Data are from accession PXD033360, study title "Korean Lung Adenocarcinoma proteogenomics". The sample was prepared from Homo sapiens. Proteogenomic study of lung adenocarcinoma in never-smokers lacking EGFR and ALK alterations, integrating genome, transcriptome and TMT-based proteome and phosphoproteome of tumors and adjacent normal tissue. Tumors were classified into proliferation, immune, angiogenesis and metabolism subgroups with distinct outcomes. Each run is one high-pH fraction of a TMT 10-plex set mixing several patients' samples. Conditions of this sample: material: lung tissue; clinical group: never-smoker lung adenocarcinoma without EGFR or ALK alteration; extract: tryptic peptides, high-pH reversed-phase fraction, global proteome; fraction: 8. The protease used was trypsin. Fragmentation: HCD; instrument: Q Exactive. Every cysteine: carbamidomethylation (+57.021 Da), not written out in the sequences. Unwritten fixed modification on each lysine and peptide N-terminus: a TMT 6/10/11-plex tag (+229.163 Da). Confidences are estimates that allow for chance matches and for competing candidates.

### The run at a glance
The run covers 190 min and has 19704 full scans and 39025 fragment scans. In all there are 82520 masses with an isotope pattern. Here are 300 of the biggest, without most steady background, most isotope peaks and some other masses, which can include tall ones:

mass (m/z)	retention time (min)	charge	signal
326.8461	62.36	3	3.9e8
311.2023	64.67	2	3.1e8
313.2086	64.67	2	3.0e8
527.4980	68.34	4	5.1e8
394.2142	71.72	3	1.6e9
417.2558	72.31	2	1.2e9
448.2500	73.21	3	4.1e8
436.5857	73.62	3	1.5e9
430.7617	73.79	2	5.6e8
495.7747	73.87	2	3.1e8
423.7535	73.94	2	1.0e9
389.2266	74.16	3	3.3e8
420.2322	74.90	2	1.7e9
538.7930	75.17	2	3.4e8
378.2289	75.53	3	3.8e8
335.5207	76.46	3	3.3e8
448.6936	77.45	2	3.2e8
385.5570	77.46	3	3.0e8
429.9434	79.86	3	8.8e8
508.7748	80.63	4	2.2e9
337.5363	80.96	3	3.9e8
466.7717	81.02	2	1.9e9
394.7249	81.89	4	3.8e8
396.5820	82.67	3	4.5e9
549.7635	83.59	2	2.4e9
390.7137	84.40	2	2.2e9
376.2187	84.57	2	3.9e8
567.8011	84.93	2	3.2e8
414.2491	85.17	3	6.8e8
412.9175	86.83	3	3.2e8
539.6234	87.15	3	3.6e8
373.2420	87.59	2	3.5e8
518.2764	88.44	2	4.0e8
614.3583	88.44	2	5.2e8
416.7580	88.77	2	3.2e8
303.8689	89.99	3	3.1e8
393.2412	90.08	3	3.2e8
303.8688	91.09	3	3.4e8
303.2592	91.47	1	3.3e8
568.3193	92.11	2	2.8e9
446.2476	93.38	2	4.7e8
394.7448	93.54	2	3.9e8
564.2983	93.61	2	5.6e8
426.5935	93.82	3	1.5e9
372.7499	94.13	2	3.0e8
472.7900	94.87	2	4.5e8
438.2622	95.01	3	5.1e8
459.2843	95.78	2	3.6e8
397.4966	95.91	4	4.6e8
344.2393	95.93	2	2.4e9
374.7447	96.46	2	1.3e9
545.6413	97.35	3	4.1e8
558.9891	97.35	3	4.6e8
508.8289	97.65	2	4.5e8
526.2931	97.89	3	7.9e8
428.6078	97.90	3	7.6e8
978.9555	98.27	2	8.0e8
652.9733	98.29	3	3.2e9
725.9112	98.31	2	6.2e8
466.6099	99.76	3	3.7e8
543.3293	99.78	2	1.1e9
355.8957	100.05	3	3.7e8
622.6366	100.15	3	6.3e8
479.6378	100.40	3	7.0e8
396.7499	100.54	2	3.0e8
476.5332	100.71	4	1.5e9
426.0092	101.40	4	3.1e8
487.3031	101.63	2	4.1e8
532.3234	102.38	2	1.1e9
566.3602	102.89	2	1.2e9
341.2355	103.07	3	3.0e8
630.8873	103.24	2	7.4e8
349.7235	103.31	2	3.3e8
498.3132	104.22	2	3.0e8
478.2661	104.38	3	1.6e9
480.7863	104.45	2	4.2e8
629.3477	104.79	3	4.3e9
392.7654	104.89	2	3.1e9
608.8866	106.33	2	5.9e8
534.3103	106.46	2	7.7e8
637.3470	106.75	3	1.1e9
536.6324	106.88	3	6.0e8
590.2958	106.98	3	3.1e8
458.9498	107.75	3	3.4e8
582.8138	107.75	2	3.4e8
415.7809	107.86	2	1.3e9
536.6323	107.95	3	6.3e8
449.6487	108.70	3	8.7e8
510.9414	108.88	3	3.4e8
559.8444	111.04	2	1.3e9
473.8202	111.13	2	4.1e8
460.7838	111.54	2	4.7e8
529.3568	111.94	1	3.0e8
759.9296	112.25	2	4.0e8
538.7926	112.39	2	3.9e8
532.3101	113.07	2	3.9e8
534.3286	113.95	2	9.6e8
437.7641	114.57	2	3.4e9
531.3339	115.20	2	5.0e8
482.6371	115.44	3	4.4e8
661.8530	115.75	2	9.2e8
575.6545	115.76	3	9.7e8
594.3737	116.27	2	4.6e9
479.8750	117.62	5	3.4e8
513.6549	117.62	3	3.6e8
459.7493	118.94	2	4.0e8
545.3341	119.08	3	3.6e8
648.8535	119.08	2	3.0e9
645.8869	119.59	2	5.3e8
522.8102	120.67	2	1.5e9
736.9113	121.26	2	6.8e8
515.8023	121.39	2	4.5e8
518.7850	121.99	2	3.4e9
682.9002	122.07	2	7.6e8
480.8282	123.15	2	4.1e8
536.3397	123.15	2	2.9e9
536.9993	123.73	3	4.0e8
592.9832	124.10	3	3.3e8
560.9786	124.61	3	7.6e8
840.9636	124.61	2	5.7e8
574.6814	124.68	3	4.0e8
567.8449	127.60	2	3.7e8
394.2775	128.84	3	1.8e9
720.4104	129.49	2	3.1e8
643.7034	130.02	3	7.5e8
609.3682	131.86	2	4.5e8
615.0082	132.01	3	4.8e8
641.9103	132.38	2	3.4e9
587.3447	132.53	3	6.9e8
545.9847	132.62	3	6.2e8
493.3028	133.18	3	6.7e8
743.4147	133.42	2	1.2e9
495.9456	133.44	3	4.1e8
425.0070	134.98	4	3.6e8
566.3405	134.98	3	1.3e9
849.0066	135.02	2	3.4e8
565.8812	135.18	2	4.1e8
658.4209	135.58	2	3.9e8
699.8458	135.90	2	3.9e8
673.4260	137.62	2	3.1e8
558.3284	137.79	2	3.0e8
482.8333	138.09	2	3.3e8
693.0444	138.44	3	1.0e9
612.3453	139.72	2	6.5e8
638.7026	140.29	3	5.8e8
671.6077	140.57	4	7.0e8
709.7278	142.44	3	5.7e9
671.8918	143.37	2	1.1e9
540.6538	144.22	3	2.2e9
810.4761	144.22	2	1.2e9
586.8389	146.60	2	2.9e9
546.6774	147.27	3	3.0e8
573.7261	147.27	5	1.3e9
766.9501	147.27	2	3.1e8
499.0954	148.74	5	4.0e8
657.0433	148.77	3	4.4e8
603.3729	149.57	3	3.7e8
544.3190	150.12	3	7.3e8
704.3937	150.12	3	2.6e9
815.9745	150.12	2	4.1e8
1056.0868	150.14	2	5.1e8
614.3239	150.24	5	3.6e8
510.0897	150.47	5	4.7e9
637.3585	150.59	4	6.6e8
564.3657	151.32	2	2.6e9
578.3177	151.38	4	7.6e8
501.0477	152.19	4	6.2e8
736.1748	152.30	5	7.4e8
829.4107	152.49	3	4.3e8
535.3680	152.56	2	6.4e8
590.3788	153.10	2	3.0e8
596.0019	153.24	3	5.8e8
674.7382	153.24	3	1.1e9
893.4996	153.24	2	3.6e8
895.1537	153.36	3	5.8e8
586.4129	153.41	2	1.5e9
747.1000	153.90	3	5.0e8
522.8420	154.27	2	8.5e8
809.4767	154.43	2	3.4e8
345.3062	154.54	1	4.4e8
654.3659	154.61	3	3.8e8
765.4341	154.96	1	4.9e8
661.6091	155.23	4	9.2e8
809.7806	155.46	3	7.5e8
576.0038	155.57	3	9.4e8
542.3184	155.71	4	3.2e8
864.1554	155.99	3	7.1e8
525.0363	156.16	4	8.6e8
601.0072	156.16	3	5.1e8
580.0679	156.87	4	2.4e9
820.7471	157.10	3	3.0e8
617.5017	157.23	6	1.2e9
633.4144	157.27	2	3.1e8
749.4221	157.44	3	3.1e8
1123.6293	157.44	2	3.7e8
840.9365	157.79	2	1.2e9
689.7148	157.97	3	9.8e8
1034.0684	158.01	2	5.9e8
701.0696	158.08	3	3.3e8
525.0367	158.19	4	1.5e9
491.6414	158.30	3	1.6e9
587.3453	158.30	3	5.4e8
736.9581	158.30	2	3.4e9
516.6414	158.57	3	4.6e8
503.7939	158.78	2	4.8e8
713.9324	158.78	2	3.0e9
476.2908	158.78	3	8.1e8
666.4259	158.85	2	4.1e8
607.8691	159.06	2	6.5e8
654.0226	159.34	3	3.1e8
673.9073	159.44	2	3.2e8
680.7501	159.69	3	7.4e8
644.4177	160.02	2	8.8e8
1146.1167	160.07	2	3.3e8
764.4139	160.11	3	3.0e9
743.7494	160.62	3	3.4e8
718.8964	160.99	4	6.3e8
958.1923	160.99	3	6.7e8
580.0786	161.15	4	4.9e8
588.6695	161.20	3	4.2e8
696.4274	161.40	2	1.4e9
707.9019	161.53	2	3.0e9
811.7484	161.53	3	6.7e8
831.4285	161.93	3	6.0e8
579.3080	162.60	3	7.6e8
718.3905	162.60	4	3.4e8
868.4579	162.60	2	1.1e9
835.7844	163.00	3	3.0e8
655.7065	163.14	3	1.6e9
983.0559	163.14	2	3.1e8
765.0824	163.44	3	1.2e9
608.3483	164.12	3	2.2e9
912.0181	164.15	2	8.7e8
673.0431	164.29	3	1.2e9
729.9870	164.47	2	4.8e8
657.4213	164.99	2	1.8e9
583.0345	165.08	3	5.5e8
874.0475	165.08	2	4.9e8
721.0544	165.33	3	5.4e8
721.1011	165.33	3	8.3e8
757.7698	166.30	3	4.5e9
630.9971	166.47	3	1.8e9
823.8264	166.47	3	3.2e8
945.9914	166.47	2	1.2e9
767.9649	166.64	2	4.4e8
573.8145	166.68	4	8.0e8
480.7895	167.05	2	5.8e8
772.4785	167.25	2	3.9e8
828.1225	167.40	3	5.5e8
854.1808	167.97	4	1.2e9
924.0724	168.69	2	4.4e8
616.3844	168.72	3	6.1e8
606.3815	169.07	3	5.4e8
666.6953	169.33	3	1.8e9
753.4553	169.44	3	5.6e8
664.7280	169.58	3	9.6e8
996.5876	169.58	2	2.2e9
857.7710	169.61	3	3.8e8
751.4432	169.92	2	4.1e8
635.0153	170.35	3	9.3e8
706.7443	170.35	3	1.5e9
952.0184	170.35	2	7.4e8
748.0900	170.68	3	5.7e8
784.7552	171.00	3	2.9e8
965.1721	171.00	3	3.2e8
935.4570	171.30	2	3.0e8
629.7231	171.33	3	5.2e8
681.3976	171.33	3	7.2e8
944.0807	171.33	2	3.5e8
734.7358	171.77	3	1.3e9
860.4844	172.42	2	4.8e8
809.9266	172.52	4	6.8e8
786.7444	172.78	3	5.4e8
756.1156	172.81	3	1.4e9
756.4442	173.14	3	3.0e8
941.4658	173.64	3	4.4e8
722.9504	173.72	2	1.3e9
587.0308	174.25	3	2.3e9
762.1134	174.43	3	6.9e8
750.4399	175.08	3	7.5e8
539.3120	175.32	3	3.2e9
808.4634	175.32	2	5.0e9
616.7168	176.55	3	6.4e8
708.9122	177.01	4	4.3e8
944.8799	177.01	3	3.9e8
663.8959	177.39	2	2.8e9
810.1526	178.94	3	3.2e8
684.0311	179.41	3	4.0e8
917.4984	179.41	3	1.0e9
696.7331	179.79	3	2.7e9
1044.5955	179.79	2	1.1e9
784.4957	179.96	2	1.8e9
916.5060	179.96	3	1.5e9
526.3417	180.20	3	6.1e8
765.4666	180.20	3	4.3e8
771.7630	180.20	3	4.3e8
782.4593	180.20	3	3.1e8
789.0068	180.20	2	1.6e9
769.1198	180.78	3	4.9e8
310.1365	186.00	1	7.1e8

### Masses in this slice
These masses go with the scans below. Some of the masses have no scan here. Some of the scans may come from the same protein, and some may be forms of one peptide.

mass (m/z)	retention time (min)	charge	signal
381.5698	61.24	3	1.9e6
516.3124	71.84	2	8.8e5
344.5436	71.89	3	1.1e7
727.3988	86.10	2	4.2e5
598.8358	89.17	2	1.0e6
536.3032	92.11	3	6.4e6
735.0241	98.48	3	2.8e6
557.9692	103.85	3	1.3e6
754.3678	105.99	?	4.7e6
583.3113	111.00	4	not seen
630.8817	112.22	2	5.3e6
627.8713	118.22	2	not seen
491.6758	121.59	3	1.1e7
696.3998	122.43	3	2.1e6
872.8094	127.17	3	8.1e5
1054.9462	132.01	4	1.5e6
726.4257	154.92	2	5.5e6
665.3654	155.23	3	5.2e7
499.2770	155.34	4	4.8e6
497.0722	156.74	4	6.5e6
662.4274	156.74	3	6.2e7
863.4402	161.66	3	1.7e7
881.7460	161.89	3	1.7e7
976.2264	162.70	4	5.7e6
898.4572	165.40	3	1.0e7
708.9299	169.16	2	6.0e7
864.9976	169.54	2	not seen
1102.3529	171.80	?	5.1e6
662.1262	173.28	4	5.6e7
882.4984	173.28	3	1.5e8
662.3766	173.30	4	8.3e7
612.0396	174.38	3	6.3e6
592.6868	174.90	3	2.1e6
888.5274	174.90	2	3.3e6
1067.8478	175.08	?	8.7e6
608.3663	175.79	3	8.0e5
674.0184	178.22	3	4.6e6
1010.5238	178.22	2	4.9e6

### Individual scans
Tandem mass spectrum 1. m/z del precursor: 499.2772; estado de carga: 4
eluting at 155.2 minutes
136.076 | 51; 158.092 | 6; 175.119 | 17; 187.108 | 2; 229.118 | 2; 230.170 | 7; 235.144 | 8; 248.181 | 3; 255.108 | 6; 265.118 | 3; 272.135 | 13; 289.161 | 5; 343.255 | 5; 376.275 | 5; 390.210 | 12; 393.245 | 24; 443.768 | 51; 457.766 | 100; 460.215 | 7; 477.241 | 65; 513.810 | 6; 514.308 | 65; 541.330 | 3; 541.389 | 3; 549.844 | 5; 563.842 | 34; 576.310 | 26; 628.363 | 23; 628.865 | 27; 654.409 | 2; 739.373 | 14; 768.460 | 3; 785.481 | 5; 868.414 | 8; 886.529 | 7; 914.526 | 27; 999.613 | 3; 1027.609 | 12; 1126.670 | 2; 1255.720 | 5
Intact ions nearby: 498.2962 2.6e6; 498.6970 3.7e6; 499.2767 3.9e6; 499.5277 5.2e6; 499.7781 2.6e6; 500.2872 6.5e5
Peak annotations: b6²⁺ (457.766) | b7²⁺ (514.308) | y4 (477.241) | imm. Y (136.076) | b8²⁺ (563.842) | b6 (914.526) | b9²⁺+i (628.865) | y5 (576.310) | b5²⁺ (393.245) | b9²⁺ (628.363) | y1 (175.119) | y6 (739.373) | y2-NH3 (272.135) | b7 (1027.609) | y3 (390.210) | y7 (868.414) | tag ion (230.170) | a6 (886.529) | y4-NH3 (460.215) | y1-NH3 (158.092) | y2 (289.161) | b9 (1255.720) | b5 (785.481) | a7 (999.613) | b5-NH3 (768.460) | b3-NH3 (541.330) | b8 (1126.670) | int(VE) (229.118) | b4-NH3 (654.409) | int(VS) (187.108)
Match: RATLNELVEYVSTNR - 0.99

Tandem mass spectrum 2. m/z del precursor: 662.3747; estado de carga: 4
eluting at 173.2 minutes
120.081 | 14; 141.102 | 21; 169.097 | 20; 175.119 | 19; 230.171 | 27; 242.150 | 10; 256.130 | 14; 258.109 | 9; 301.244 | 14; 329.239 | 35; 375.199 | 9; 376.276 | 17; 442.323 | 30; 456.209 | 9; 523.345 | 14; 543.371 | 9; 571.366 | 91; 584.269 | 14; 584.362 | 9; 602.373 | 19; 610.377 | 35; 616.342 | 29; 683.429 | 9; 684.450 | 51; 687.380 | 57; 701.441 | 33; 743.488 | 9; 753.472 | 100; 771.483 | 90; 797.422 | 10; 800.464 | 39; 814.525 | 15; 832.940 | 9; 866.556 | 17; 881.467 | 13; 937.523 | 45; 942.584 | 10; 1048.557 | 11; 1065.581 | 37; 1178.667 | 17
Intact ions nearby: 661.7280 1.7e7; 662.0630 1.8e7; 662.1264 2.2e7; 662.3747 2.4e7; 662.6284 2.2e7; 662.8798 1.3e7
Peak annotations: b5-H2O (753.472) | b3 (571.366) | b5 (771.483) | y7 (687.380) | b4 (684.450) | y9 (937.523) | y8 (800.464) | y10 (1065.581) | b1 (329.239) | b2 (442.323) | y6 (616.342) | tag ion (230.171) | int(PA-CO) (141.102) | int(PA) (169.097) | y1 (175.119) | y11 (1178.667) | b6-H2O (866.556) | int(PASAEQ) (584.269) | a1 (301.244) | int(PAS) (256.130) | y17²⁺ (881.467) | y10-NH3 (1048.557) | int(QI) (242.150) | y15²⁺ (797.422) | a5 (743.488) | y3 (375.199) | a3 (543.371) | int(PASAE) (456.209) | y16²⁺ (832.940) | int(EQ) (258.109)
Match: VLELSIPASAEQIQHLAGAIAER at M+1 - 0.99

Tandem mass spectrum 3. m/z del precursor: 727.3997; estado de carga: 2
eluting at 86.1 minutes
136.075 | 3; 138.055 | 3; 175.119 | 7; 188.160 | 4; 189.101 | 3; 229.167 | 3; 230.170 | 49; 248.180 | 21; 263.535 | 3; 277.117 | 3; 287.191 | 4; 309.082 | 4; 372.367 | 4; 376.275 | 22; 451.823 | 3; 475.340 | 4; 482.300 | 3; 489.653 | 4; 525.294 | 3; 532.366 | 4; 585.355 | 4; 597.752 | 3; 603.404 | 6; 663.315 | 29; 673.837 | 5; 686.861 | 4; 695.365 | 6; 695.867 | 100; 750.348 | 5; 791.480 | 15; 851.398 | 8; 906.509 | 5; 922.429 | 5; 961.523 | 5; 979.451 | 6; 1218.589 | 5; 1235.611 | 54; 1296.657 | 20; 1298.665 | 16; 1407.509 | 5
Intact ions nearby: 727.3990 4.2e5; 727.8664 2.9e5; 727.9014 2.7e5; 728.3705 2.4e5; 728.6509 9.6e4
Peak annotations: tag ion (230.170) | b5 (663.315) | y1 (376.275) | y6 (791.480) | b7 (851.398) | b9 (979.451) | y4 (603.404) | b6 (750.348) | y7 (906.509) | b8 (922.429) | y3 (532.366) | b1 (287.191) | y2 (475.340)
Match: GSSSDSTAGVK - 0.99

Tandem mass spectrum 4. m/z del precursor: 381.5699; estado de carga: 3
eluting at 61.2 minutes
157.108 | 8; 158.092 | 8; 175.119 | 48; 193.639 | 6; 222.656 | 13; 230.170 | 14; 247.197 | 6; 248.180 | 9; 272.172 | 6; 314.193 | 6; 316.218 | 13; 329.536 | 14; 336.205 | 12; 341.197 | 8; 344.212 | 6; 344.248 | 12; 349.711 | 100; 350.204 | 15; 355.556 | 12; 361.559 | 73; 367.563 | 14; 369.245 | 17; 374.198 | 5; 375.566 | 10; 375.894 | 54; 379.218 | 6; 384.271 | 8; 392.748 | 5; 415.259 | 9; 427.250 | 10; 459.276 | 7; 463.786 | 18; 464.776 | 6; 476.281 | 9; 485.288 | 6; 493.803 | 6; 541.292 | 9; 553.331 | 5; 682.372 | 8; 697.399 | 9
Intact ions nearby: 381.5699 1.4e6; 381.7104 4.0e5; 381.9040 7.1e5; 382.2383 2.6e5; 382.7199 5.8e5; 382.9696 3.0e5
Peak annotations: none made
Match: unassigned

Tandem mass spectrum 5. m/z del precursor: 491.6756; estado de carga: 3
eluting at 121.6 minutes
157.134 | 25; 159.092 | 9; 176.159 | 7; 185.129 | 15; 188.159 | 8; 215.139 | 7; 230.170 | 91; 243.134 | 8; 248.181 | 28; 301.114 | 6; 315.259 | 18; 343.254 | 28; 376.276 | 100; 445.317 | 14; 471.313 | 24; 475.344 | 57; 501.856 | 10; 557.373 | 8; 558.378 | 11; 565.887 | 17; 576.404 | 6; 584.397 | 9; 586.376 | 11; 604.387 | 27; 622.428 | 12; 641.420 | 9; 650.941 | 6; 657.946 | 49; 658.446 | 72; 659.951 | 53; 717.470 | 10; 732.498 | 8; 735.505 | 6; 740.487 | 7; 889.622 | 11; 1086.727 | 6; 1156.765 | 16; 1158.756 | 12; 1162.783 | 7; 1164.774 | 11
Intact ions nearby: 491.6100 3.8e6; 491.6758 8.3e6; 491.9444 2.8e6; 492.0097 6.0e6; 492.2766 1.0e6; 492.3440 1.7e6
Peak annotations: y1 (376.276) | tag ion (230.170) | b1 (343.254) | b2 (471.313) | a1 (315.259) | y6²⁺ (565.887) | y4²⁺ (445.317) | y4 (889.622) | y5²⁺ (501.856) | b3 (584.397) | b4 (641.420) | y6-NH3²⁺ (557.373) | b5 (740.487)
Match: LQIGVKK - 0.99

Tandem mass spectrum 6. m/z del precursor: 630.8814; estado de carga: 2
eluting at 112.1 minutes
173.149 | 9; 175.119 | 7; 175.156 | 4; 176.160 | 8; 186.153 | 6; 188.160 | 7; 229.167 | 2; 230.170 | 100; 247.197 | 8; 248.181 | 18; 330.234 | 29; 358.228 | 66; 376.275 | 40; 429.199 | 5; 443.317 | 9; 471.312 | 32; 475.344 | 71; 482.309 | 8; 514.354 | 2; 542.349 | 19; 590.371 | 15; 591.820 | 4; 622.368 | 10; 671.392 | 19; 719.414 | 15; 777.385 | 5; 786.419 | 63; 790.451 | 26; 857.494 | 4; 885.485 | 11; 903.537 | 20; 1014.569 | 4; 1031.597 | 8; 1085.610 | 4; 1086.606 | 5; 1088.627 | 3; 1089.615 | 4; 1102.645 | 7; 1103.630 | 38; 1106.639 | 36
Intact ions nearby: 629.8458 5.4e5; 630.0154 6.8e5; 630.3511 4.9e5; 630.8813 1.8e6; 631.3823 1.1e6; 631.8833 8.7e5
Peak annotations: tag ion (230.170) | y2 (475.344) | b1 (358.228) | b5 (786.419) | y1 (376.275) | b2 (471.312) | a1 (330.234) | y5 (790.451) | y6 (903.537) | b3 (542.349) | b4 (671.392) | y4 (719.414) | y3 (590.371) | b6 (885.485) | parent-NH3²⁺ (622.368) | a2 (443.317) | int(LAED) (429.199) | a6 (857.494) | a3 (514.354)
Match: QLAEDVK - 0.99

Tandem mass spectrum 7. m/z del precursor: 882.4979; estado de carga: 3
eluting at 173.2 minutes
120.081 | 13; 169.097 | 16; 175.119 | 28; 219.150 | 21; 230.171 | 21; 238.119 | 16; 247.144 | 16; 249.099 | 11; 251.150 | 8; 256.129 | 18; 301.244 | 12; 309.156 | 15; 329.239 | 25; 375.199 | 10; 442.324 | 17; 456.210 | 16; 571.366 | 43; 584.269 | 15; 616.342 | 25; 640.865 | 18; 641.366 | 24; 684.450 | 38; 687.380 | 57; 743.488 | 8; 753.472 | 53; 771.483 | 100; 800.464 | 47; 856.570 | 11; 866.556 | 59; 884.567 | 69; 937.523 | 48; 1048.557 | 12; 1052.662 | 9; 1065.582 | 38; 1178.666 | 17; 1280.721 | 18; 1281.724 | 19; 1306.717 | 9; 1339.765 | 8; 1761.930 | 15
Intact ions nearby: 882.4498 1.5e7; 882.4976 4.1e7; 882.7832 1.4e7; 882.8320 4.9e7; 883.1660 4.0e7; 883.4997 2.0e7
Peak annotations: b5 (771.483) | b6 (884.567) | b6-H2O (866.556) | y7 (687.380) | b5-H2O (753.472) | y9 (937.523) | y8 (800.464) | b3 (571.366) | b4 (684.450) | y10 (1065.582) | y1 (175.119) | b1 (329.239) | y6 (616.342) | tag ion (230.171) | int(PAS) (256.129) | y11 (1178.666) | b2 (442.324) | int(PASAE) (456.210) | int(PAS-H2O) (238.119) | int(PA) (169.097) | int(PASAEQ) (584.269) | y17 (1761.930) | y10-NH3 (1048.557) | a1 (301.244) | a6 (856.570) | y3 (375.199) | b8 (1052.662) | y12 (1306.717) | int(HL) (251.150) | a5 (743.488) | b11 (1339.765)
Match: VLELSIPASAEQIQHLAGAIAER - 0.99

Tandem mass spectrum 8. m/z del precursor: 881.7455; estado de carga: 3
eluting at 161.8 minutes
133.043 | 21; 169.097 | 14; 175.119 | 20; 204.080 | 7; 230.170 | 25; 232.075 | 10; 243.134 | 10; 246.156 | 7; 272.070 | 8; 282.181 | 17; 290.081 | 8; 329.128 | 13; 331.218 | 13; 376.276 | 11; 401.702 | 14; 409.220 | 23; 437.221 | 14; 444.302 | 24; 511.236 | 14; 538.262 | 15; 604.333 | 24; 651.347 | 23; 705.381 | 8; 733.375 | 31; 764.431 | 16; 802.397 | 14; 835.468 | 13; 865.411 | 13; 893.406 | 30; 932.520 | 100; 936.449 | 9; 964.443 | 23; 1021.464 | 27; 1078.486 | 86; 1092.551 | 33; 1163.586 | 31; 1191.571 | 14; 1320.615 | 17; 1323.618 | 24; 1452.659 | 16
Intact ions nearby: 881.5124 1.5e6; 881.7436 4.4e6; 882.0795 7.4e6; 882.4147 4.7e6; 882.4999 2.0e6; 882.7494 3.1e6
Peak annotations: y8 (932.520) | b8 (1078.486) | y9 (1092.551) | y10 (1163.586) | b4 (733.375) | b5 (893.406) | b7 (1021.464) | tag ion (230.170) | b3 (604.333) | b2 (444.302) | y11 (1323.618) | y3 (409.220) | b6 (964.443) | y5 (651.347) | imm. C(cam) (133.043) | y1 (175.119) | int(PAL) (282.181) | b10 (1320.615) | y12 (1452.659) | y6 (764.431) | y4 (538.262) | int(PA) (169.097) | b9 (1191.571) | b1 (331.218) | a5 (865.411) | y7 (835.468) | int(ACP) (329.128) | int(CA) (232.075) | int(LE) (243.134) | a6 (936.449) | int(CE) (290.081) | a4 (705.381) | int(CE-H2O) (272.070) | int(CA-CO) (204.080) | y2 (246.156)
Match: TLCECAGGLECACPALLEYAR - 0.99

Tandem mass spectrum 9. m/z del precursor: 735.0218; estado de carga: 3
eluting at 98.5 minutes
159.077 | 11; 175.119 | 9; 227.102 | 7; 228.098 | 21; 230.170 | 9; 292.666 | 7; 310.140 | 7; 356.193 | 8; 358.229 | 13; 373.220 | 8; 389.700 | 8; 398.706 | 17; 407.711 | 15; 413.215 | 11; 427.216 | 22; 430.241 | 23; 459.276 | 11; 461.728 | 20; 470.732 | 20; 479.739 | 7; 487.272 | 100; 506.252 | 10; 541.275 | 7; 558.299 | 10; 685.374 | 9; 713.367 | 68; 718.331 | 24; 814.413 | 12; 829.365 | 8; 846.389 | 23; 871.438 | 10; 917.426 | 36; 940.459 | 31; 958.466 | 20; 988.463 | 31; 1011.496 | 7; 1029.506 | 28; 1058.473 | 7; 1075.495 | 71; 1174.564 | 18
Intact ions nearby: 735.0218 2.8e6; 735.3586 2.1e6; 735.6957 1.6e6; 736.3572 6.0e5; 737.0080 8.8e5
Peak annotations: b3 (487.272) | y10 (1075.495) | b5 (713.367) | y8 (917.426) | y9 (988.463) | b8-H2O (940.459) | b9 (1029.506) | y6 (718.331) | y4 (430.241) | y7 (846.389) | b8 (958.466) | y11 (1174.564) | b2 (358.229) | b6 (814.413) | a3 (459.276) | int(TG) (159.077) | y4-NH3 (413.215) | b7 (871.438) | y5 (558.299) | tag ion (230.170) | y1 (175.119) | a5 (685.374) | y3 (373.220) | y3-NH3 (356.193) | y7-NH3 (829.365) | int(EP) (227.102) | b9-H2O (1011.496) | y5-NH3 (541.275) | y10-NH3 (1058.473)
Match: GAEPETGSAVSAAQCQGPTR - 0.99

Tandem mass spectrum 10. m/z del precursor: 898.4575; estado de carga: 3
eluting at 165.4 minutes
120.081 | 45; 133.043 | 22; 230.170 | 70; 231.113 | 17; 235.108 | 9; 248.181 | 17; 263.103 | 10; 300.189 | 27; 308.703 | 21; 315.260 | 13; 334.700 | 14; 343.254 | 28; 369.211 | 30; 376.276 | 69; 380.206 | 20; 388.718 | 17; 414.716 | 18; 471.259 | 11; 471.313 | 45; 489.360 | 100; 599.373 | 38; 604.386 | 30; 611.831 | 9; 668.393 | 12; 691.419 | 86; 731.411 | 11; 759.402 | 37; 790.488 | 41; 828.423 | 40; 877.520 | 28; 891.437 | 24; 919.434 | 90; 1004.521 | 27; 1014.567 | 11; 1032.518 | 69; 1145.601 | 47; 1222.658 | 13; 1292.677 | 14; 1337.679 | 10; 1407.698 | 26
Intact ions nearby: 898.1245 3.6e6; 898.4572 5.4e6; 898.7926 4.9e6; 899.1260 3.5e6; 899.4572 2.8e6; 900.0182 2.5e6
Peak annotations: y2 (489.360) | b5 (919.434) | y4 (691.419) | tag ion (230.170) | y1 (376.276) | b6 (1032.518) | b7 (1145.601) | b2 (471.313) | imm. F (120.081) | y5 (790.488) | b3 (599.373) | b4 (759.402) | y3 (604.386) | y6 (877.520) | b1 (343.254) | a6 (1004.521) | b9 (1407.698) | a5 (891.437) | imm. C(cam) (133.043) | b8 (1292.677) | y9-CH4SO (1222.658) | a1 (315.260) | a4 (731.411) | int(FD) (263.103) | y10-CH4SO (1337.679) | int(FD-CO) (235.108)
Match: LQQCCILFDFM(ox)DSVSDLK - 0.90

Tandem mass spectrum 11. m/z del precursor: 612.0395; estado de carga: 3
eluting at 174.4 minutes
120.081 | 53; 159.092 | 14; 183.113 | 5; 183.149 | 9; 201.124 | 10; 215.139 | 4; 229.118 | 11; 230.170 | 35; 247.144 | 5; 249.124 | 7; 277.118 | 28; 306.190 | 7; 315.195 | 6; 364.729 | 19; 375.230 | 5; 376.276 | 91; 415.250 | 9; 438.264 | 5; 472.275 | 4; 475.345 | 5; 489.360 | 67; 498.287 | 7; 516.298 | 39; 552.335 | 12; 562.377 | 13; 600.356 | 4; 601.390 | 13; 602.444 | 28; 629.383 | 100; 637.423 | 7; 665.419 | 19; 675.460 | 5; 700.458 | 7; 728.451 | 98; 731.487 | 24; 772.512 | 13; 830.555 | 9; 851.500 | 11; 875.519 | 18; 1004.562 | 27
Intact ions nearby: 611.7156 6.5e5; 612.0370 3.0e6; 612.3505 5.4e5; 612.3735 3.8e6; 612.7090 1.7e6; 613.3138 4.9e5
Peak annotations: b5 (629.383) | b6 (728.451) | y1 (376.276) | y2 (489.360) | imm. F (120.081) | b4 (516.298) | tag ion (230.170) | int(FE) (277.118) | y3 (602.444) | b8 (1004.562) | y4 (731.487) | b7 (875.519) | a5 (601.390) | int(EV) (229.118) | int(EV-CO) (201.124) | b3 (415.250) | y5 (830.555) | b4-H2O (498.287) | int(FE-CO) (249.124) | a6 (700.458) | int(VF) (247.144) | int(TL) (215.139)
Match: GGATLVFEVELLK - 0.99

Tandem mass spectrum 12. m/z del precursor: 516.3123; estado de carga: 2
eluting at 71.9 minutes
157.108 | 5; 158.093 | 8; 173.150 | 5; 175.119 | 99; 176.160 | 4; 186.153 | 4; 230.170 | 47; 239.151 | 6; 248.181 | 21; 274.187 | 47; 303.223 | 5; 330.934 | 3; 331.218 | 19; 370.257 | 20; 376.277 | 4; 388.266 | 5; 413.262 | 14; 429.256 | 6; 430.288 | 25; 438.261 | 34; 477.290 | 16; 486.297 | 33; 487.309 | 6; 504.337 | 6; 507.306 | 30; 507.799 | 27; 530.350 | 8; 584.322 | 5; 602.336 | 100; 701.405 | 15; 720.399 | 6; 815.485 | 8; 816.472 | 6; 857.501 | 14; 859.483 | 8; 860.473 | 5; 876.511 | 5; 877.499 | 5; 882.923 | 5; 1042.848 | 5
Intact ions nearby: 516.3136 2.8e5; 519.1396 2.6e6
Peak annotations: b4 (602.336) | y1 (175.119) | tag ion (230.170) | parent-H2O²⁺ (507.306) | parent-NH3²⁺ (507.799) | y3 (430.288) | y2 (331.218) | b5 (701.405) | b6 (857.501) | y3-NH3 (413.262) | y1-NH3 (158.093) | b3 (487.309) | b6²⁺ (429.256) | y1-H2O (157.108) | b4-H2O (584.322)
Match: GISDVRR - 0.60

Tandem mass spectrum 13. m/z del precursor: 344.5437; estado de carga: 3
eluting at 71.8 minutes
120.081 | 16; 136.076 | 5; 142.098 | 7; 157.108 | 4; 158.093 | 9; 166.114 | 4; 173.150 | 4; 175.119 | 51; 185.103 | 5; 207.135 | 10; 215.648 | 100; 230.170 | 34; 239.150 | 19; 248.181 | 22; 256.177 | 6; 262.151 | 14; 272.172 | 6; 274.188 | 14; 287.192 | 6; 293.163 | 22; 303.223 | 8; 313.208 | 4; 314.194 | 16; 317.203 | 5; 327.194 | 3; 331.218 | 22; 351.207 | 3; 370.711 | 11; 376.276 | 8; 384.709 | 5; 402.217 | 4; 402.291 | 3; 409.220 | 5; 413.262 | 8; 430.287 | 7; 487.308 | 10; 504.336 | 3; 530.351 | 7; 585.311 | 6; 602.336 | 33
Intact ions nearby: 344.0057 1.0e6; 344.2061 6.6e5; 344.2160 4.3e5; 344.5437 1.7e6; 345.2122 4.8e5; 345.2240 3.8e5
Peak annotations: y3²⁺ (215.648) | y1 (175.119) | tag ion (230.170) | b4 (602.336) | y5-NH3²⁺ (293.163) | b1 (331.218) | y2-NH3 (314.194) | y3-NH3²⁺ (207.135) | b3 (487.308) | y1-NH3 (158.093) | y3-NH3 (413.262) | a1 (303.223) | b2 (430.287) | y5-NH3 (585.311) | int(VR) (256.177) | y1-H2O (157.108) | y2-H2O (313.208) | y2²⁺ (166.114) | y6²⁺ (351.207) | a2 (402.291)
Match: TVGDVRR - 0.90 / GISDVRR - 0.10

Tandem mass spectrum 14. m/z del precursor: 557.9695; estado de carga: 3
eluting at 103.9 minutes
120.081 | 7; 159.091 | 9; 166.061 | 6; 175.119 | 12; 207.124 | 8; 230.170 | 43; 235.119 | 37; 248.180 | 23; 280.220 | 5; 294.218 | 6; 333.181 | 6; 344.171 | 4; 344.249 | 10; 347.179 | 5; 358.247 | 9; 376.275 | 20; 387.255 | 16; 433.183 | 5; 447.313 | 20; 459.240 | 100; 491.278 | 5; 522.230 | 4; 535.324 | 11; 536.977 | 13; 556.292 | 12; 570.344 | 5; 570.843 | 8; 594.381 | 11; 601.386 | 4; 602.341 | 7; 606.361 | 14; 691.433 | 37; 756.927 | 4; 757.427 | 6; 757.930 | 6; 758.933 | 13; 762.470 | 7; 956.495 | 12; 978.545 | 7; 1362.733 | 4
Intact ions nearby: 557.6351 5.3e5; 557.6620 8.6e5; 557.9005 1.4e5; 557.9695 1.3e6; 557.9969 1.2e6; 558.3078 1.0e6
Peak annotations: none made
Match: no confident match

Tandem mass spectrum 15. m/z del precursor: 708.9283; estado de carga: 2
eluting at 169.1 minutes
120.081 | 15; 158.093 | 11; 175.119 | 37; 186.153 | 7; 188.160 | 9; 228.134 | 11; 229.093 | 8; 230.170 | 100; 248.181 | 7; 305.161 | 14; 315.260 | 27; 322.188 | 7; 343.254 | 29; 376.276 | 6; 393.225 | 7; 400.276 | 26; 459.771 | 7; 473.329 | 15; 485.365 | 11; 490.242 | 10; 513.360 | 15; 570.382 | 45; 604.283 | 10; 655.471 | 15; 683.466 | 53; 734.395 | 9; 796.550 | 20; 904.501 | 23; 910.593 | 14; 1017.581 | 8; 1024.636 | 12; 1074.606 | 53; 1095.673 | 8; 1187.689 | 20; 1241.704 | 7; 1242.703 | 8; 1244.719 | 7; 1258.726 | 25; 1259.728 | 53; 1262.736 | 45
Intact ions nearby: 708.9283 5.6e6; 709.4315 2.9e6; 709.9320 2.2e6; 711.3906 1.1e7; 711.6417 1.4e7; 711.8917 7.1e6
Peak annotations: tag ion (230.170) | y10 (1074.606) | b5 (683.466) | b4 (570.382) | y1 (175.119) | b1 (343.254) | a1 (315.260) | b2 (400.276) | y8 (904.501) | b6 (796.550) | b3 (513.360) | a5 (655.471) | imm. F (120.081) | b7 (910.593) | y2-NH3 (305.161) | b8 (1024.636) | a3 (485.365) | int(LN) (228.134) | y1-NH3 (158.093) | y4-NH3 (490.242) | y5-NH3 (604.283) | y6 (734.395) | y9 (1017.581) | b9 (1095.673) | int(NN) (229.093) | y3 (393.225) | y2 (322.188)
Match: LGLGILNNAFR - 0.99

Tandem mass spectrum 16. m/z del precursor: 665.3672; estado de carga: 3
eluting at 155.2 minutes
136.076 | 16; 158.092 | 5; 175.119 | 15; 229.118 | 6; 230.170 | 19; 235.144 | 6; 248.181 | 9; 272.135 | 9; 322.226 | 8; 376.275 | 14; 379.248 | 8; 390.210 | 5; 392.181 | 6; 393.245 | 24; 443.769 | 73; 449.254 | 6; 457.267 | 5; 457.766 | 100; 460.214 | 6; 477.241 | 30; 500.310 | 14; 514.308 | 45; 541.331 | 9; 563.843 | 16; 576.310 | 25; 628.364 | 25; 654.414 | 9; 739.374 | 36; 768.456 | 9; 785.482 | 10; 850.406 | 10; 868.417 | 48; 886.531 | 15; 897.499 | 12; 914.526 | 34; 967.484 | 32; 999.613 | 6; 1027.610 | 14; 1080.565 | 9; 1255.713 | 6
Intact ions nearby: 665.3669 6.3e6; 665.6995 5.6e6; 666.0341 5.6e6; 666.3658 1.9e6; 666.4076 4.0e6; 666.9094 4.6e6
Same neutral mass as scan 1, in a different charge state and at about the same time. Shared peaks include scan 1's b9, b9²⁺, y1, y3, y4, y5, y6 and y7.
Peak annotations: b6²⁺ (457.766) | y7 (868.417) | b7²⁺ (514.308) | y6 (739.374) | b6 (914.526) | y8 (967.484) | y4 (477.241) | y5 (576.310) | b9²⁺ (628.364) | b5²⁺ (393.245) | tag ion (230.170) | b8²⁺ (563.843) | imm. Y (136.076) | y1 (175.119) | a6 (886.531) | b7 (1027.610) | b6-NH3 (897.499) | b5 (785.482) | y7-H2O (850.406) | y9 (1080.565) | b5-NH3 (768.456) | y2-NH3 (272.135) | b4-NH3 (654.414) | b3-NH3 (541.331) | int(VE) (229.118) | b9 (1255.713) | b6-NH3²⁺ (449.254) | int(VEY) (392.181) | a7 (999.613) | y4-NH3 (460.214) | y1-NH3 (158.092) | y3 (390.210)
Match: RATLNELVEYVSTNR - 0.99

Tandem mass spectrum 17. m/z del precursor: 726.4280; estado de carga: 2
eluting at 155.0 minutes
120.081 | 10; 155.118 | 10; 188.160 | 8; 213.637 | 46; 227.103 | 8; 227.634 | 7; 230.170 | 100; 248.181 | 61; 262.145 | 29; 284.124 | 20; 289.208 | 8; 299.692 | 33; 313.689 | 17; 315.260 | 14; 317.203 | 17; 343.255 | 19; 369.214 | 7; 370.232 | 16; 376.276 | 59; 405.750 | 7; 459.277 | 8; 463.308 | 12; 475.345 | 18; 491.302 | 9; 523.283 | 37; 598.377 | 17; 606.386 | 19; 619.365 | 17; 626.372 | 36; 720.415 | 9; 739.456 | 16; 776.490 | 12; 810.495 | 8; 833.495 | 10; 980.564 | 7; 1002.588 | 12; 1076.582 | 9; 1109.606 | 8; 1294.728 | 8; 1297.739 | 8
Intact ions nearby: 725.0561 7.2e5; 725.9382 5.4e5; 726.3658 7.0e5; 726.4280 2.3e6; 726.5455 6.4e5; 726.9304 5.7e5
Peak annotations: tag ion (230.170) | y1 (376.276) | b1 (343.255) | b3 (619.365) | a1 (315.260) | b5 (833.495) | imm. F (120.081) | b7 (1076.582) | b4 (720.415) | y2 (491.302) | y7 (1109.606)
Match: IFETLQDK - 0.99

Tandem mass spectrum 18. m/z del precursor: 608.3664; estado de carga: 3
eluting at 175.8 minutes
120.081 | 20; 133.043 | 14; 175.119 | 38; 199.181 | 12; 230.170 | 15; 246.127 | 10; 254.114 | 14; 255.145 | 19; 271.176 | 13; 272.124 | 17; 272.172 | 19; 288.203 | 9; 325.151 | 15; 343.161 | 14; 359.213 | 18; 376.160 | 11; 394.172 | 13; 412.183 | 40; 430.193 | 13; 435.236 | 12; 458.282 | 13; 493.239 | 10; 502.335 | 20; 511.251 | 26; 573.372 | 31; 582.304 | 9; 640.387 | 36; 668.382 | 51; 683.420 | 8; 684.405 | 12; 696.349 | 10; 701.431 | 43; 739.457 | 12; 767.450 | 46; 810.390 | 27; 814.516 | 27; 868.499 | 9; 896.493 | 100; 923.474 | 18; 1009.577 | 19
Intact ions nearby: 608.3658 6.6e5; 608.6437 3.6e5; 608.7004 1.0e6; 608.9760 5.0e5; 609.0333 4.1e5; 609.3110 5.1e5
Peak annotations: b6 (896.493) | b4 (668.382) | b5 (767.450) | y6 (701.431) | y1 (175.119) | a4 (640.387) | y5 (573.372) | y7 (814.516) | y4 (502.335) | b7 (1009.577) | b1 (359.213) | tag ion (230.170) | b2 (458.282) | y2-NH3 (271.176) | a5 (739.457) | y6-NH3 (684.405) | y2 (288.203) | a6 (868.499)
Match: EVE(-h2o)VVEIIQATIIR - 0.85

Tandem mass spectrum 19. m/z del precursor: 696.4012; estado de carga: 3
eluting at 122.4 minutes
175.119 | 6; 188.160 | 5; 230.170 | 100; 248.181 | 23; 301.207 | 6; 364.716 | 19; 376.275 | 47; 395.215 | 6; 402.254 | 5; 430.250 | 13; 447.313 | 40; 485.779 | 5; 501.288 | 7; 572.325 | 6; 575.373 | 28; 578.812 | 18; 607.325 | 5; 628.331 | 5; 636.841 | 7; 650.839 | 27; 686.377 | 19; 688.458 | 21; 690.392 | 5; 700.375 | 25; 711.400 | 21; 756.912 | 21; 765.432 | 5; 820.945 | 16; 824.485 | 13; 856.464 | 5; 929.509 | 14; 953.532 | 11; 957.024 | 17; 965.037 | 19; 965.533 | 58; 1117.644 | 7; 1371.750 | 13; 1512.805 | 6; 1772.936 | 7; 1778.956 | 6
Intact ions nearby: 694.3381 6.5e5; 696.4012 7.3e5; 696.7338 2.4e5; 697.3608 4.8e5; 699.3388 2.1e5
Peak annotations: tag ion (230.170) | y1 (376.275) | y2 (447.313) | y3 (575.373) | b11²⁺ (650.839) | b12²⁺ (700.375) | b5-NH3 (711.400) | b13²⁺ (756.912) | y4 (688.458) | b5²⁺ (364.716) | b9²⁺ (578.812) | b14²⁺ (820.945) | b6-NH3 (824.485) | b2 (430.250) | b7-NH3 (953.532) | y9 (1117.644) | b3 (501.288) | b4 (572.325) | b1 (301.207) | parent-H2O³⁺ (690.392) | b10²⁺ (607.325) | b7²⁺ (485.779) | a2 (402.254) | b15²⁺ (856.464)
Match: AEAARIEGEGSVLQAK - 0.99

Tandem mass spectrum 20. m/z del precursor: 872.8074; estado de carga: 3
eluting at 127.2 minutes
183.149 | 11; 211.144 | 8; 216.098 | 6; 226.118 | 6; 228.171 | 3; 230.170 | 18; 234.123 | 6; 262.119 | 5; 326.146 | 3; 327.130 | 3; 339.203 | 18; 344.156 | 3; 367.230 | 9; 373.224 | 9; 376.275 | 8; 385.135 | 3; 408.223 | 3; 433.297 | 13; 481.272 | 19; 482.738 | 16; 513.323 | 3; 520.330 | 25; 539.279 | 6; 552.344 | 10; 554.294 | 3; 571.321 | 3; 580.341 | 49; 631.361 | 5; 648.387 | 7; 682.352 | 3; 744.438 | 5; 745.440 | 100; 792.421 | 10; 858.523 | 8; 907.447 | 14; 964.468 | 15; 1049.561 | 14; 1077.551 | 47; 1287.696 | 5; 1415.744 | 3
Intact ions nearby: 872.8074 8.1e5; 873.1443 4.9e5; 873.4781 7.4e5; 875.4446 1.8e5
Peak annotations: y5 (745.440) | b3 (580.341) | b8 (1077.551) | y3 (520.330) | b2 (481.272) | b4²⁺ (339.203) | tag ion (230.170) | b7²⁺ (482.738) | b7 (964.468) | b6 (907.447) | a8 (1049.561) | y2 (433.297) | int(LP-CO) (183.149) | b5 (792.421) | a3 (552.344) | b1 (367.230) | y5²⁺ (373.224) | y6 (858.523) | y1 (376.275) | int(LP) (211.144) | y4 (648.387) | b8²⁺ (539.279) | int(QS) (216.098) | int(PQ) (226.118) | y4-NH3 (631.361) | b10 (1287.696) | int(QSQ) (344.156) | int(QSQ-H2O) (326.146) | b11 (1415.744) | int(PLQSQQ) (682.352) | int(PLQSQ) (554.294) | int(PDDG) (385.135)
Match: HNVPDDGLPLQSQQLPQSGK - 0.99

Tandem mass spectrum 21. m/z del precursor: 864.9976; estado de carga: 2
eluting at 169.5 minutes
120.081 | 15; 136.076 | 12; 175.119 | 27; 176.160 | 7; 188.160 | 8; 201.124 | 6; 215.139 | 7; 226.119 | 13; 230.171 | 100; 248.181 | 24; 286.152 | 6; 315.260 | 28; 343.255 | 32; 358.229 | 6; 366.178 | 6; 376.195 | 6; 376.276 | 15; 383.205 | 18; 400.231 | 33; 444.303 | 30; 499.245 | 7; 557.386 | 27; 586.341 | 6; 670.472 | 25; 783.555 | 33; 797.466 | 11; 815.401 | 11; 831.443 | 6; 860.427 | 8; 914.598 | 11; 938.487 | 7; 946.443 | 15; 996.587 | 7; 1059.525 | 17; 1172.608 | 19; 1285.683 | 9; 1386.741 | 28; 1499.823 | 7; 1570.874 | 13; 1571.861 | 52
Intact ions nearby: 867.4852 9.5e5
Peak annotations: tag ion (230.171) | b5 (783.555) | y3 (400.231) | b1 (343.255) | b2 (444.303) | y12 (1386.741) | a1 (315.260) | b3 (557.386) | y1 (175.119) | b4 (670.472) | y10 (1172.608) | y3-NH3 (383.205) | y9 (1059.525) | y8 (946.443) | int(PQ) (226.119) | b6 (914.598) | y7 (815.401) | y11 (1285.683) | int(TL) (215.139) | y2-NH3 (286.152)
Match: ITLLLMASQEPQR - 0.99

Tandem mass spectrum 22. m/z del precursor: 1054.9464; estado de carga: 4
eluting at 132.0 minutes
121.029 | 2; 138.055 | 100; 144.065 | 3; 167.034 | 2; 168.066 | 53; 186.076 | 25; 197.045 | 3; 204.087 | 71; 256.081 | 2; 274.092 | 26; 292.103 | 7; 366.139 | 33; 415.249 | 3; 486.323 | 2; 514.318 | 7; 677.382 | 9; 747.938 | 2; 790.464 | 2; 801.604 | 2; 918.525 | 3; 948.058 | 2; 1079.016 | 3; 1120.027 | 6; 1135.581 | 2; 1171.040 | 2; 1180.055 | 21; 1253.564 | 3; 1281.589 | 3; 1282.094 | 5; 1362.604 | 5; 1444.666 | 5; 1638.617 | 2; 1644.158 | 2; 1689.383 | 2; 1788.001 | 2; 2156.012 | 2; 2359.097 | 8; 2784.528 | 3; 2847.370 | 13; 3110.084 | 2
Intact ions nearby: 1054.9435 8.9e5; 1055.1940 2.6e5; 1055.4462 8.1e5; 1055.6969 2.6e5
Peak annotations: HexNAc fragment oxonium (138.055) | HexNAc oxonium (204.087) | HexNAc-2H2O oxonium (168.066) | HexHexNAc oxonium (366.139) | HexNAc-H2O oxonium (186.076) | Y1²⁺ (1180.055) | b4 (677.382) | Y1 (2359.097) | b3 (514.318) | Y2²⁺+i (1282.094) | b6 (918.525) | b2 (415.249) | Y2²⁺ (1281.589) | HexNAc fragment oxonium (144.065) | Y0 (2156.012) | b8 (1135.581) | b5 (790.464) | a3 (486.323)
Match: GQVYLQCGTPCNLTCR with an N-glycan of about 2061 Da, composition not settled - 0.90

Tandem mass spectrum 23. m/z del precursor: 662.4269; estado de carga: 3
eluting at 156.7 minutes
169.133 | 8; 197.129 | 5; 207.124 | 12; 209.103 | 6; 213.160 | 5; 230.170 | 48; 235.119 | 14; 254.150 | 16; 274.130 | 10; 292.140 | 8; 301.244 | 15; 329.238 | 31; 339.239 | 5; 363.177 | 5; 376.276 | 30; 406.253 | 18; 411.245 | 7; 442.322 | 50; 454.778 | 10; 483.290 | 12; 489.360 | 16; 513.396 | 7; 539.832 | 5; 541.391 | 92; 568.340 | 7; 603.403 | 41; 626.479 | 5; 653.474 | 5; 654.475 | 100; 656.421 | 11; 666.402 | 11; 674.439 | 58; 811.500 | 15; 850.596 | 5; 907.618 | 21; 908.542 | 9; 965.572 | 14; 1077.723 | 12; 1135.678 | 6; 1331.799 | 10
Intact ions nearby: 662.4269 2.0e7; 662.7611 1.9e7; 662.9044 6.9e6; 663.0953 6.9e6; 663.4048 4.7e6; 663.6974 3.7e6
Peak annotations: b4 (654.475) | b3 (541.391) | y4 (674.439) | b2 (442.322) | tag ion (230.170) | y3 (603.403) | b1 (329.238) | y1 (376.276) | b7 (907.618) | y5²⁺ (406.253) | y2 (489.360) | int(PVG) (254.150) | a1 (301.244) | y5 (811.500) | y7 (965.572) | int(PH) (235.119) | y7²⁺ (483.290) | int(PH-CO) (207.124) | b9 (1077.723) | y11²⁺ (666.402) | b11²⁺ (656.421) | y6²⁺ (454.778) | y11 (1331.799) | y6 (908.542) | int(GPH) (292.140) | int(PV-CO) (169.133) | y9²⁺ (568.340) | a3 (513.396) | int(HA) (209.103) | y9 (1135.678) | a4 (626.479) | b6 (850.596) | int(IV) (213.160) | int(PV) (197.129) | y8²⁺ (539.832) | int(GPHA) (363.177)
Match: VIVIPVGIGPHANLK - 0.99

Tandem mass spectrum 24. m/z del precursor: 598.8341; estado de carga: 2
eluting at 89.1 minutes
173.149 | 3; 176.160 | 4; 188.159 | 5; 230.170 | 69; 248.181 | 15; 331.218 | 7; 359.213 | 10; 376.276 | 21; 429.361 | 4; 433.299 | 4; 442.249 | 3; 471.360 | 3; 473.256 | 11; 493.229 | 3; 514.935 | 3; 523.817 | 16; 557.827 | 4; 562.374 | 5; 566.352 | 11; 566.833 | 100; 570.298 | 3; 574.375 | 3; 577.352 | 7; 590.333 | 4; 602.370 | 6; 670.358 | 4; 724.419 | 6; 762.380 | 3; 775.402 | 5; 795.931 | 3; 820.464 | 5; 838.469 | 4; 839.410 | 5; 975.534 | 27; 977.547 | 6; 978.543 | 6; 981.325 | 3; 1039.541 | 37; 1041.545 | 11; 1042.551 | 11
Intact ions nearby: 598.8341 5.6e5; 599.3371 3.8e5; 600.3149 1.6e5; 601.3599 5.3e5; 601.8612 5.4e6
Peak annotations: none made
Match: unidentified

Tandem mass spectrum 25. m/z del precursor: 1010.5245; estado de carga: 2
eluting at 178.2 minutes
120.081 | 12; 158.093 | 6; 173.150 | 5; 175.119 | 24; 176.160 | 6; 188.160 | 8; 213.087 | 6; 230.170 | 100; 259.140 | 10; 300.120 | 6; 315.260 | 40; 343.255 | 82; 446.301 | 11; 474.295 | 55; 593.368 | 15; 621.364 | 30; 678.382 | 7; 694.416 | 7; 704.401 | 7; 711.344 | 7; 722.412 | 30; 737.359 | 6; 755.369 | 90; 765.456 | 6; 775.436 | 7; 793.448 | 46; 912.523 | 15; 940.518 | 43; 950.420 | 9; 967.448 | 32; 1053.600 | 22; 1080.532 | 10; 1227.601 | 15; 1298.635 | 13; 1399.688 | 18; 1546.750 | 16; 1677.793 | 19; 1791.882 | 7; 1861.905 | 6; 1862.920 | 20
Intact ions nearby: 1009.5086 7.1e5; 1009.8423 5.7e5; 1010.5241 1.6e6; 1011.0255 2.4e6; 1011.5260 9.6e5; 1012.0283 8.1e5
Peak annotations: tag ion (230.170) | y7 (755.369) | b1 (343.255) | b2 (474.295) | b5 (793.448) | b6 (940.518) | a1 (315.260) | y9 (967.448) | b4 (722.412) | b3 (621.364) | y1 (175.119) | b7 (1053.600) | y15 (1677.793) | y13 (1399.688) | y14 (1546.750) | a3 (593.368) | y11 (1227.601) | a6 (912.523) | y12 (1298.635) | imm. F (120.081) | a2 (446.301) | y10 (1080.532) | y2-NH3 (259.140) | y9-NH3 (950.420) | a4 (694.416) | b4-H2O (704.401) | b5-H2O (775.436) | int(PDS) (300.120) | int(PD) (213.087) | y1-NH3 (158.093) | y7-H2O (737.359) | a5 (765.456)
Match: LMFTAFLPDSTGSFTR - 0.99

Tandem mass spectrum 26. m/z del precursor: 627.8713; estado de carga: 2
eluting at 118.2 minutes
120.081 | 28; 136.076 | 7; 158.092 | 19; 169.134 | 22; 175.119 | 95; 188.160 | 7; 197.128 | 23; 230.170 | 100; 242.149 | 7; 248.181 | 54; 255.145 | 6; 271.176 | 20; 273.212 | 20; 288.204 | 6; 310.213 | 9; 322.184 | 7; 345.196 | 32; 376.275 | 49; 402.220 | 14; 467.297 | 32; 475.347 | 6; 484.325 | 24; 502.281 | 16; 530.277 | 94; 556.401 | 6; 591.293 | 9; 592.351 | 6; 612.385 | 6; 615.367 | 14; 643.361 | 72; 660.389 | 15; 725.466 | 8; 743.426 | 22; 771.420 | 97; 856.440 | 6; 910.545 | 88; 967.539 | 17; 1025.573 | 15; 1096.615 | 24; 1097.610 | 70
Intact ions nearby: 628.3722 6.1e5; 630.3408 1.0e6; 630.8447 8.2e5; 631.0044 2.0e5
Peak annotations: tag ion (230.170) | b5 (771.420) | y1 (175.119) | b3 (530.277) | y8 (910.545) | b4 (643.361) | y4-NH3 (467.297) | b1 (345.196) | y4 (484.325) | int(PV) (197.128) | a5 (743.426) | int(PV-CO) (169.134) | y2-NH3 (271.176) | y1-NH3 (158.092) | b7 (967.539) | a3 (502.281) | a4 (615.367) | b2 (402.220) | int(PVL) (310.213) | y6 (725.466) | int(QL) (242.149) | y5 (612.385) | y2 (288.204)
Match: DGQLQPVLR - 0.99

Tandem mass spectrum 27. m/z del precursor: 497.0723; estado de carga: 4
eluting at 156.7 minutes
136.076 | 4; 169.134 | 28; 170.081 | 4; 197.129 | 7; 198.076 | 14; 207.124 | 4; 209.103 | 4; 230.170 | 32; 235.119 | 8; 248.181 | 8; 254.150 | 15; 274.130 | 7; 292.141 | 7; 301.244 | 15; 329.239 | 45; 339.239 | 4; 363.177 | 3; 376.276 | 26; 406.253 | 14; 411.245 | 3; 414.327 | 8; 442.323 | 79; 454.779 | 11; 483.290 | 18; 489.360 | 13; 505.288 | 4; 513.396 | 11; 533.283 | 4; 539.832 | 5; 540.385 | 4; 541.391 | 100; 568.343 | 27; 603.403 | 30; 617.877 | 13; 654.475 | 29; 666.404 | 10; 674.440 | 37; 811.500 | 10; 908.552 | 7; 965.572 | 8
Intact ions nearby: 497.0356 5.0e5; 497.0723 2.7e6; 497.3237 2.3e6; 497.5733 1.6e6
The same neutral mass as scan 23, in a different charge state and at about the same time. The peaks in common include scan 23's y5²⁺, y6, y6²⁺, y7, y7²⁺, y8²⁺, y9²⁺ and y11²⁺.
Peak annotations: b3 (541.391) | b2 (442.323) | b1 (329.239) | y4 (674.440) | tag ion (230.170) | y3 (603.403) | b4 (654.475) | int(PV-CO) (169.134) | y9²⁺ (568.343) | y1 (376.276) | y7²⁺ (483.290) | a1 (301.244) | int(PVG) (254.150) | y5²⁺ (406.253) | y10²⁺ (617.877) | y2 (489.360) | y6²⁺ (454.779) | a3 (513.396) | y11²⁺ (666.404) | y5 (811.500) | a2 (414.327) | int(PH) (235.119) | y7 (965.572) | int(PV) (197.129) | y6 (908.552) | int(GPH) (292.141) | y8²⁺ (539.832) | int(HA) (209.103) | int(PH-CO) (207.124) | int(PHANL) (533.283) | int(GPHA) (363.177)
Match: VIVIPVGIGPHANLK - 0.99

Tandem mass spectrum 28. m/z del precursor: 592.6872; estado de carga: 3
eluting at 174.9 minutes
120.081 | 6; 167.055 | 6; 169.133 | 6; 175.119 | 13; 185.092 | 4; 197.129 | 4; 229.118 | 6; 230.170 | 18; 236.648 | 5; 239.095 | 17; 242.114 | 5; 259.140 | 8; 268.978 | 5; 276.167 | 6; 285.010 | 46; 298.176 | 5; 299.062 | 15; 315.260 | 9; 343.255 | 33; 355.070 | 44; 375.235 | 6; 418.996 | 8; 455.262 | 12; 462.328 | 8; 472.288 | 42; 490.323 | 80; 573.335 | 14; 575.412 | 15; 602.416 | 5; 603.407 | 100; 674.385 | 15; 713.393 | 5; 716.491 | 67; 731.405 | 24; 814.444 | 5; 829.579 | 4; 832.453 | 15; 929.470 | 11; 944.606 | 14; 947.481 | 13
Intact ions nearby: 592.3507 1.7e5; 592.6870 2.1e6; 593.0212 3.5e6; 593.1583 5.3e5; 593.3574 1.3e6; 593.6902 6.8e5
Peak annotations: b3 (603.407) | b2 (490.323) | b4 (716.491) | y4 (472.288) | b1 (343.255) | y7 (731.405) | tag ion (230.170) | y8 (832.453) | a3 (575.412) | y6 (674.385) | y5 (573.335) | b6 (944.606) | y1 (175.119) | y9 (947.481) | y4-NH3 (455.262) | y9-H2O (929.470) | a1 (315.260) | y2-NH3 (259.140) | a2 (462.328) | y3 (375.235) | int(LD) (229.118) | y2 (276.167) | imm. F (120.081) | int(PV-CO) (169.133) | y8-H2O (814.444) | int(TPV) (298.176) | y4²⁺ (236.648) | y7-H2O (713.393) | int(PV) (197.129) | b5 (829.579)
Match: LFILLDTGTTPVTR - 0.99

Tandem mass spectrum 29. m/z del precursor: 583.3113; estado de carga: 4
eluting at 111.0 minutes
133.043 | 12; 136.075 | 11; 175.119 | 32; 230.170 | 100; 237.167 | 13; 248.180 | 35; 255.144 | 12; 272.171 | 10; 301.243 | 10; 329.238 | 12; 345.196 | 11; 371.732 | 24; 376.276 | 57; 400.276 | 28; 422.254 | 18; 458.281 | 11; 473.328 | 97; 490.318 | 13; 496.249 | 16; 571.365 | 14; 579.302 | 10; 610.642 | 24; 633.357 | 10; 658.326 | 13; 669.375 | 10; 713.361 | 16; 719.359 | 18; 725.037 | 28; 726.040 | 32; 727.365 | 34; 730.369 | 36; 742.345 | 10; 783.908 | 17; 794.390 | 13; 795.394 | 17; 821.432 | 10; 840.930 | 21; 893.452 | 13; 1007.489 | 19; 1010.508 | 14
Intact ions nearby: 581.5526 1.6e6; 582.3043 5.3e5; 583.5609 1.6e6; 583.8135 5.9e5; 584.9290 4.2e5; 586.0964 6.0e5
Peak annotations: tag ion (230.170) | y2 (473.328) | y1 (376.276) | y10²⁺ (730.369) | b10-NH3²⁺ (727.365) | b2 (400.276) | b4²⁺ (371.732) | b12-NH3²⁺ (840.930) | b11-NH3²⁺ (783.908) | y2²⁺ (237.167) | b1 (329.238) | imm. C(cam) (133.043) | a1 (301.243) | y3 (633.357)
Match: VAWREPGRCELNCPK - 0.99

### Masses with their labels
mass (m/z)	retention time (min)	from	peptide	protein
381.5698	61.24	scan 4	unassigned	-
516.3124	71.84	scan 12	GISDVRR (uncertain)	-
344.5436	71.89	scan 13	TVGDVRR	LAMB2
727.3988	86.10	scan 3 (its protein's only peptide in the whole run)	GSSSDSTAGVK	SETD3 (rests on one peptide)
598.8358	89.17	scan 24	unassigned	-
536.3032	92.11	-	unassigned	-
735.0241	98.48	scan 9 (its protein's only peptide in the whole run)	GAEPETGSAVSAAQCQGPTR	EIF2B4 (rests on one peptide)
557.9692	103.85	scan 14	unassigned	-
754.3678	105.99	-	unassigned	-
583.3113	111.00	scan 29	VAWREPGRCELNCPK	VWF
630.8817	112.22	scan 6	QLAEDVK	NFKB1
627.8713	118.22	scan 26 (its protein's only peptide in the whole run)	DGQLQPVLR	WDR6 (rests on one peptide)
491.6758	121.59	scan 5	LQIGVKK	FKBP2
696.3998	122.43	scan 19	AEAARIEGEGSVLQAK	MVP
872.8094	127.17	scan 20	HNVPDDGLPLQSQQLPQSGK	TFIP11
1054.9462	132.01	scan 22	GQVYLQCGTPCNLTCR with an N-glycan of about 2061 Da, composition not settled	VWF
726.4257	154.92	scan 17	IFETLQDK	TFIP11
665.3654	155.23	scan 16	RATLNELVEYVSTNR	PPP2R5A
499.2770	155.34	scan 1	RATLNELVEYVSTNR	PPP2R5A
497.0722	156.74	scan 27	VIVIPVGIGPHANLK	VWF
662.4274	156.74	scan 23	VIVIPVGIGPHANLK	VWF
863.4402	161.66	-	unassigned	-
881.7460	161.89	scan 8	TLCECAGGLECACPALLEYAR	VWF
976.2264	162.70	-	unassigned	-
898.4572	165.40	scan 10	LQQCCILFDFM(ox)DSVSDLK	PPP2R5A
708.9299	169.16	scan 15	LGLGILNNAFR	NFKB1
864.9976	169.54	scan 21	ITLLLMASQEPQR	VWF
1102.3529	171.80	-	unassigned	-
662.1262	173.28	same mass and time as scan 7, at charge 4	VLELSIPASAEQIQHLAGAIAER	LAMB2
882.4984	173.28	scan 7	VLELSIPASAEQIQHLAGAIAER	LAMB2
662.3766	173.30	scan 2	VLELSIPASAEQIQHLAGAIAER at M+1	LAMB2
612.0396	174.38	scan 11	GGATLVFEVELLK	FKBP2
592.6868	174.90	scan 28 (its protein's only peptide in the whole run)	LFILLDTGTTPVTR	BTAF1 (rests on one peptide)
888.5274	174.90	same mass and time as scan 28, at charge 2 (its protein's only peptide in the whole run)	LFILLDTGTTPVTR	BTAF1 (rests on one peptide)
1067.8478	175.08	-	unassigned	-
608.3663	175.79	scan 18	EVE(-h2o)VVEIIQATIIR	MVP
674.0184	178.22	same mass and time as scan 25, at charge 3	LMFTAFLPDSTGSFTR	NFKB1
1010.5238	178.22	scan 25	LMFTAFLPDSTGSFTR	NFKB1

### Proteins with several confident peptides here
- Scans 1, 10 and 16: 2 peptides of Serine/threonine-protein phosphatase 2A 56 kDa regulatory subunit alpha isoform (PPP2R5A, Q15172). These scans cover residues 75-92 and 98-112 of its 486 residues.
- Scans 2, 7 and 13: 2 peptides of Laminin subunit beta-2 (LAMB2, P55268). These scans cover residues 1540-1562 and 1576-1582 of its 1798 residues.
- Scans 5 and 11: 2 peptides of Peptidyl-prolyl cis-trans isomerase FKBP2 (FKBP2, P26885). These scans cover residues 31-37 and 123-135 of its 142 residues.
- Scans 6, 15 and 25: 3 peptides of Nuclear factor NF-kappa-B p105 subunit (NFKB1, P19838). These scans cover residues 214-229, 810-816 and 839-849 of its 968 residues.
- Scans 8, 21, 22, 23, 27 and 29: 5 peptides of von Willebrand factor (VWF, P04275). These scans cover residues 253-273, 640-670, 1380-1392 and 1409-1423 of its 2813 residues.
- Scans 17 and 20: 2 peptides of Tuftelin-interacting protein 11 (TFIP11, Q9UBB9). These scans cover residues 289-308 and 403-410 of its 837 residues.
- Scans 18 and 19: 2 peptides of Major vault protein (MVP, Q14764). These scans cover residues 156-169 and 730-745 of its 893 residues.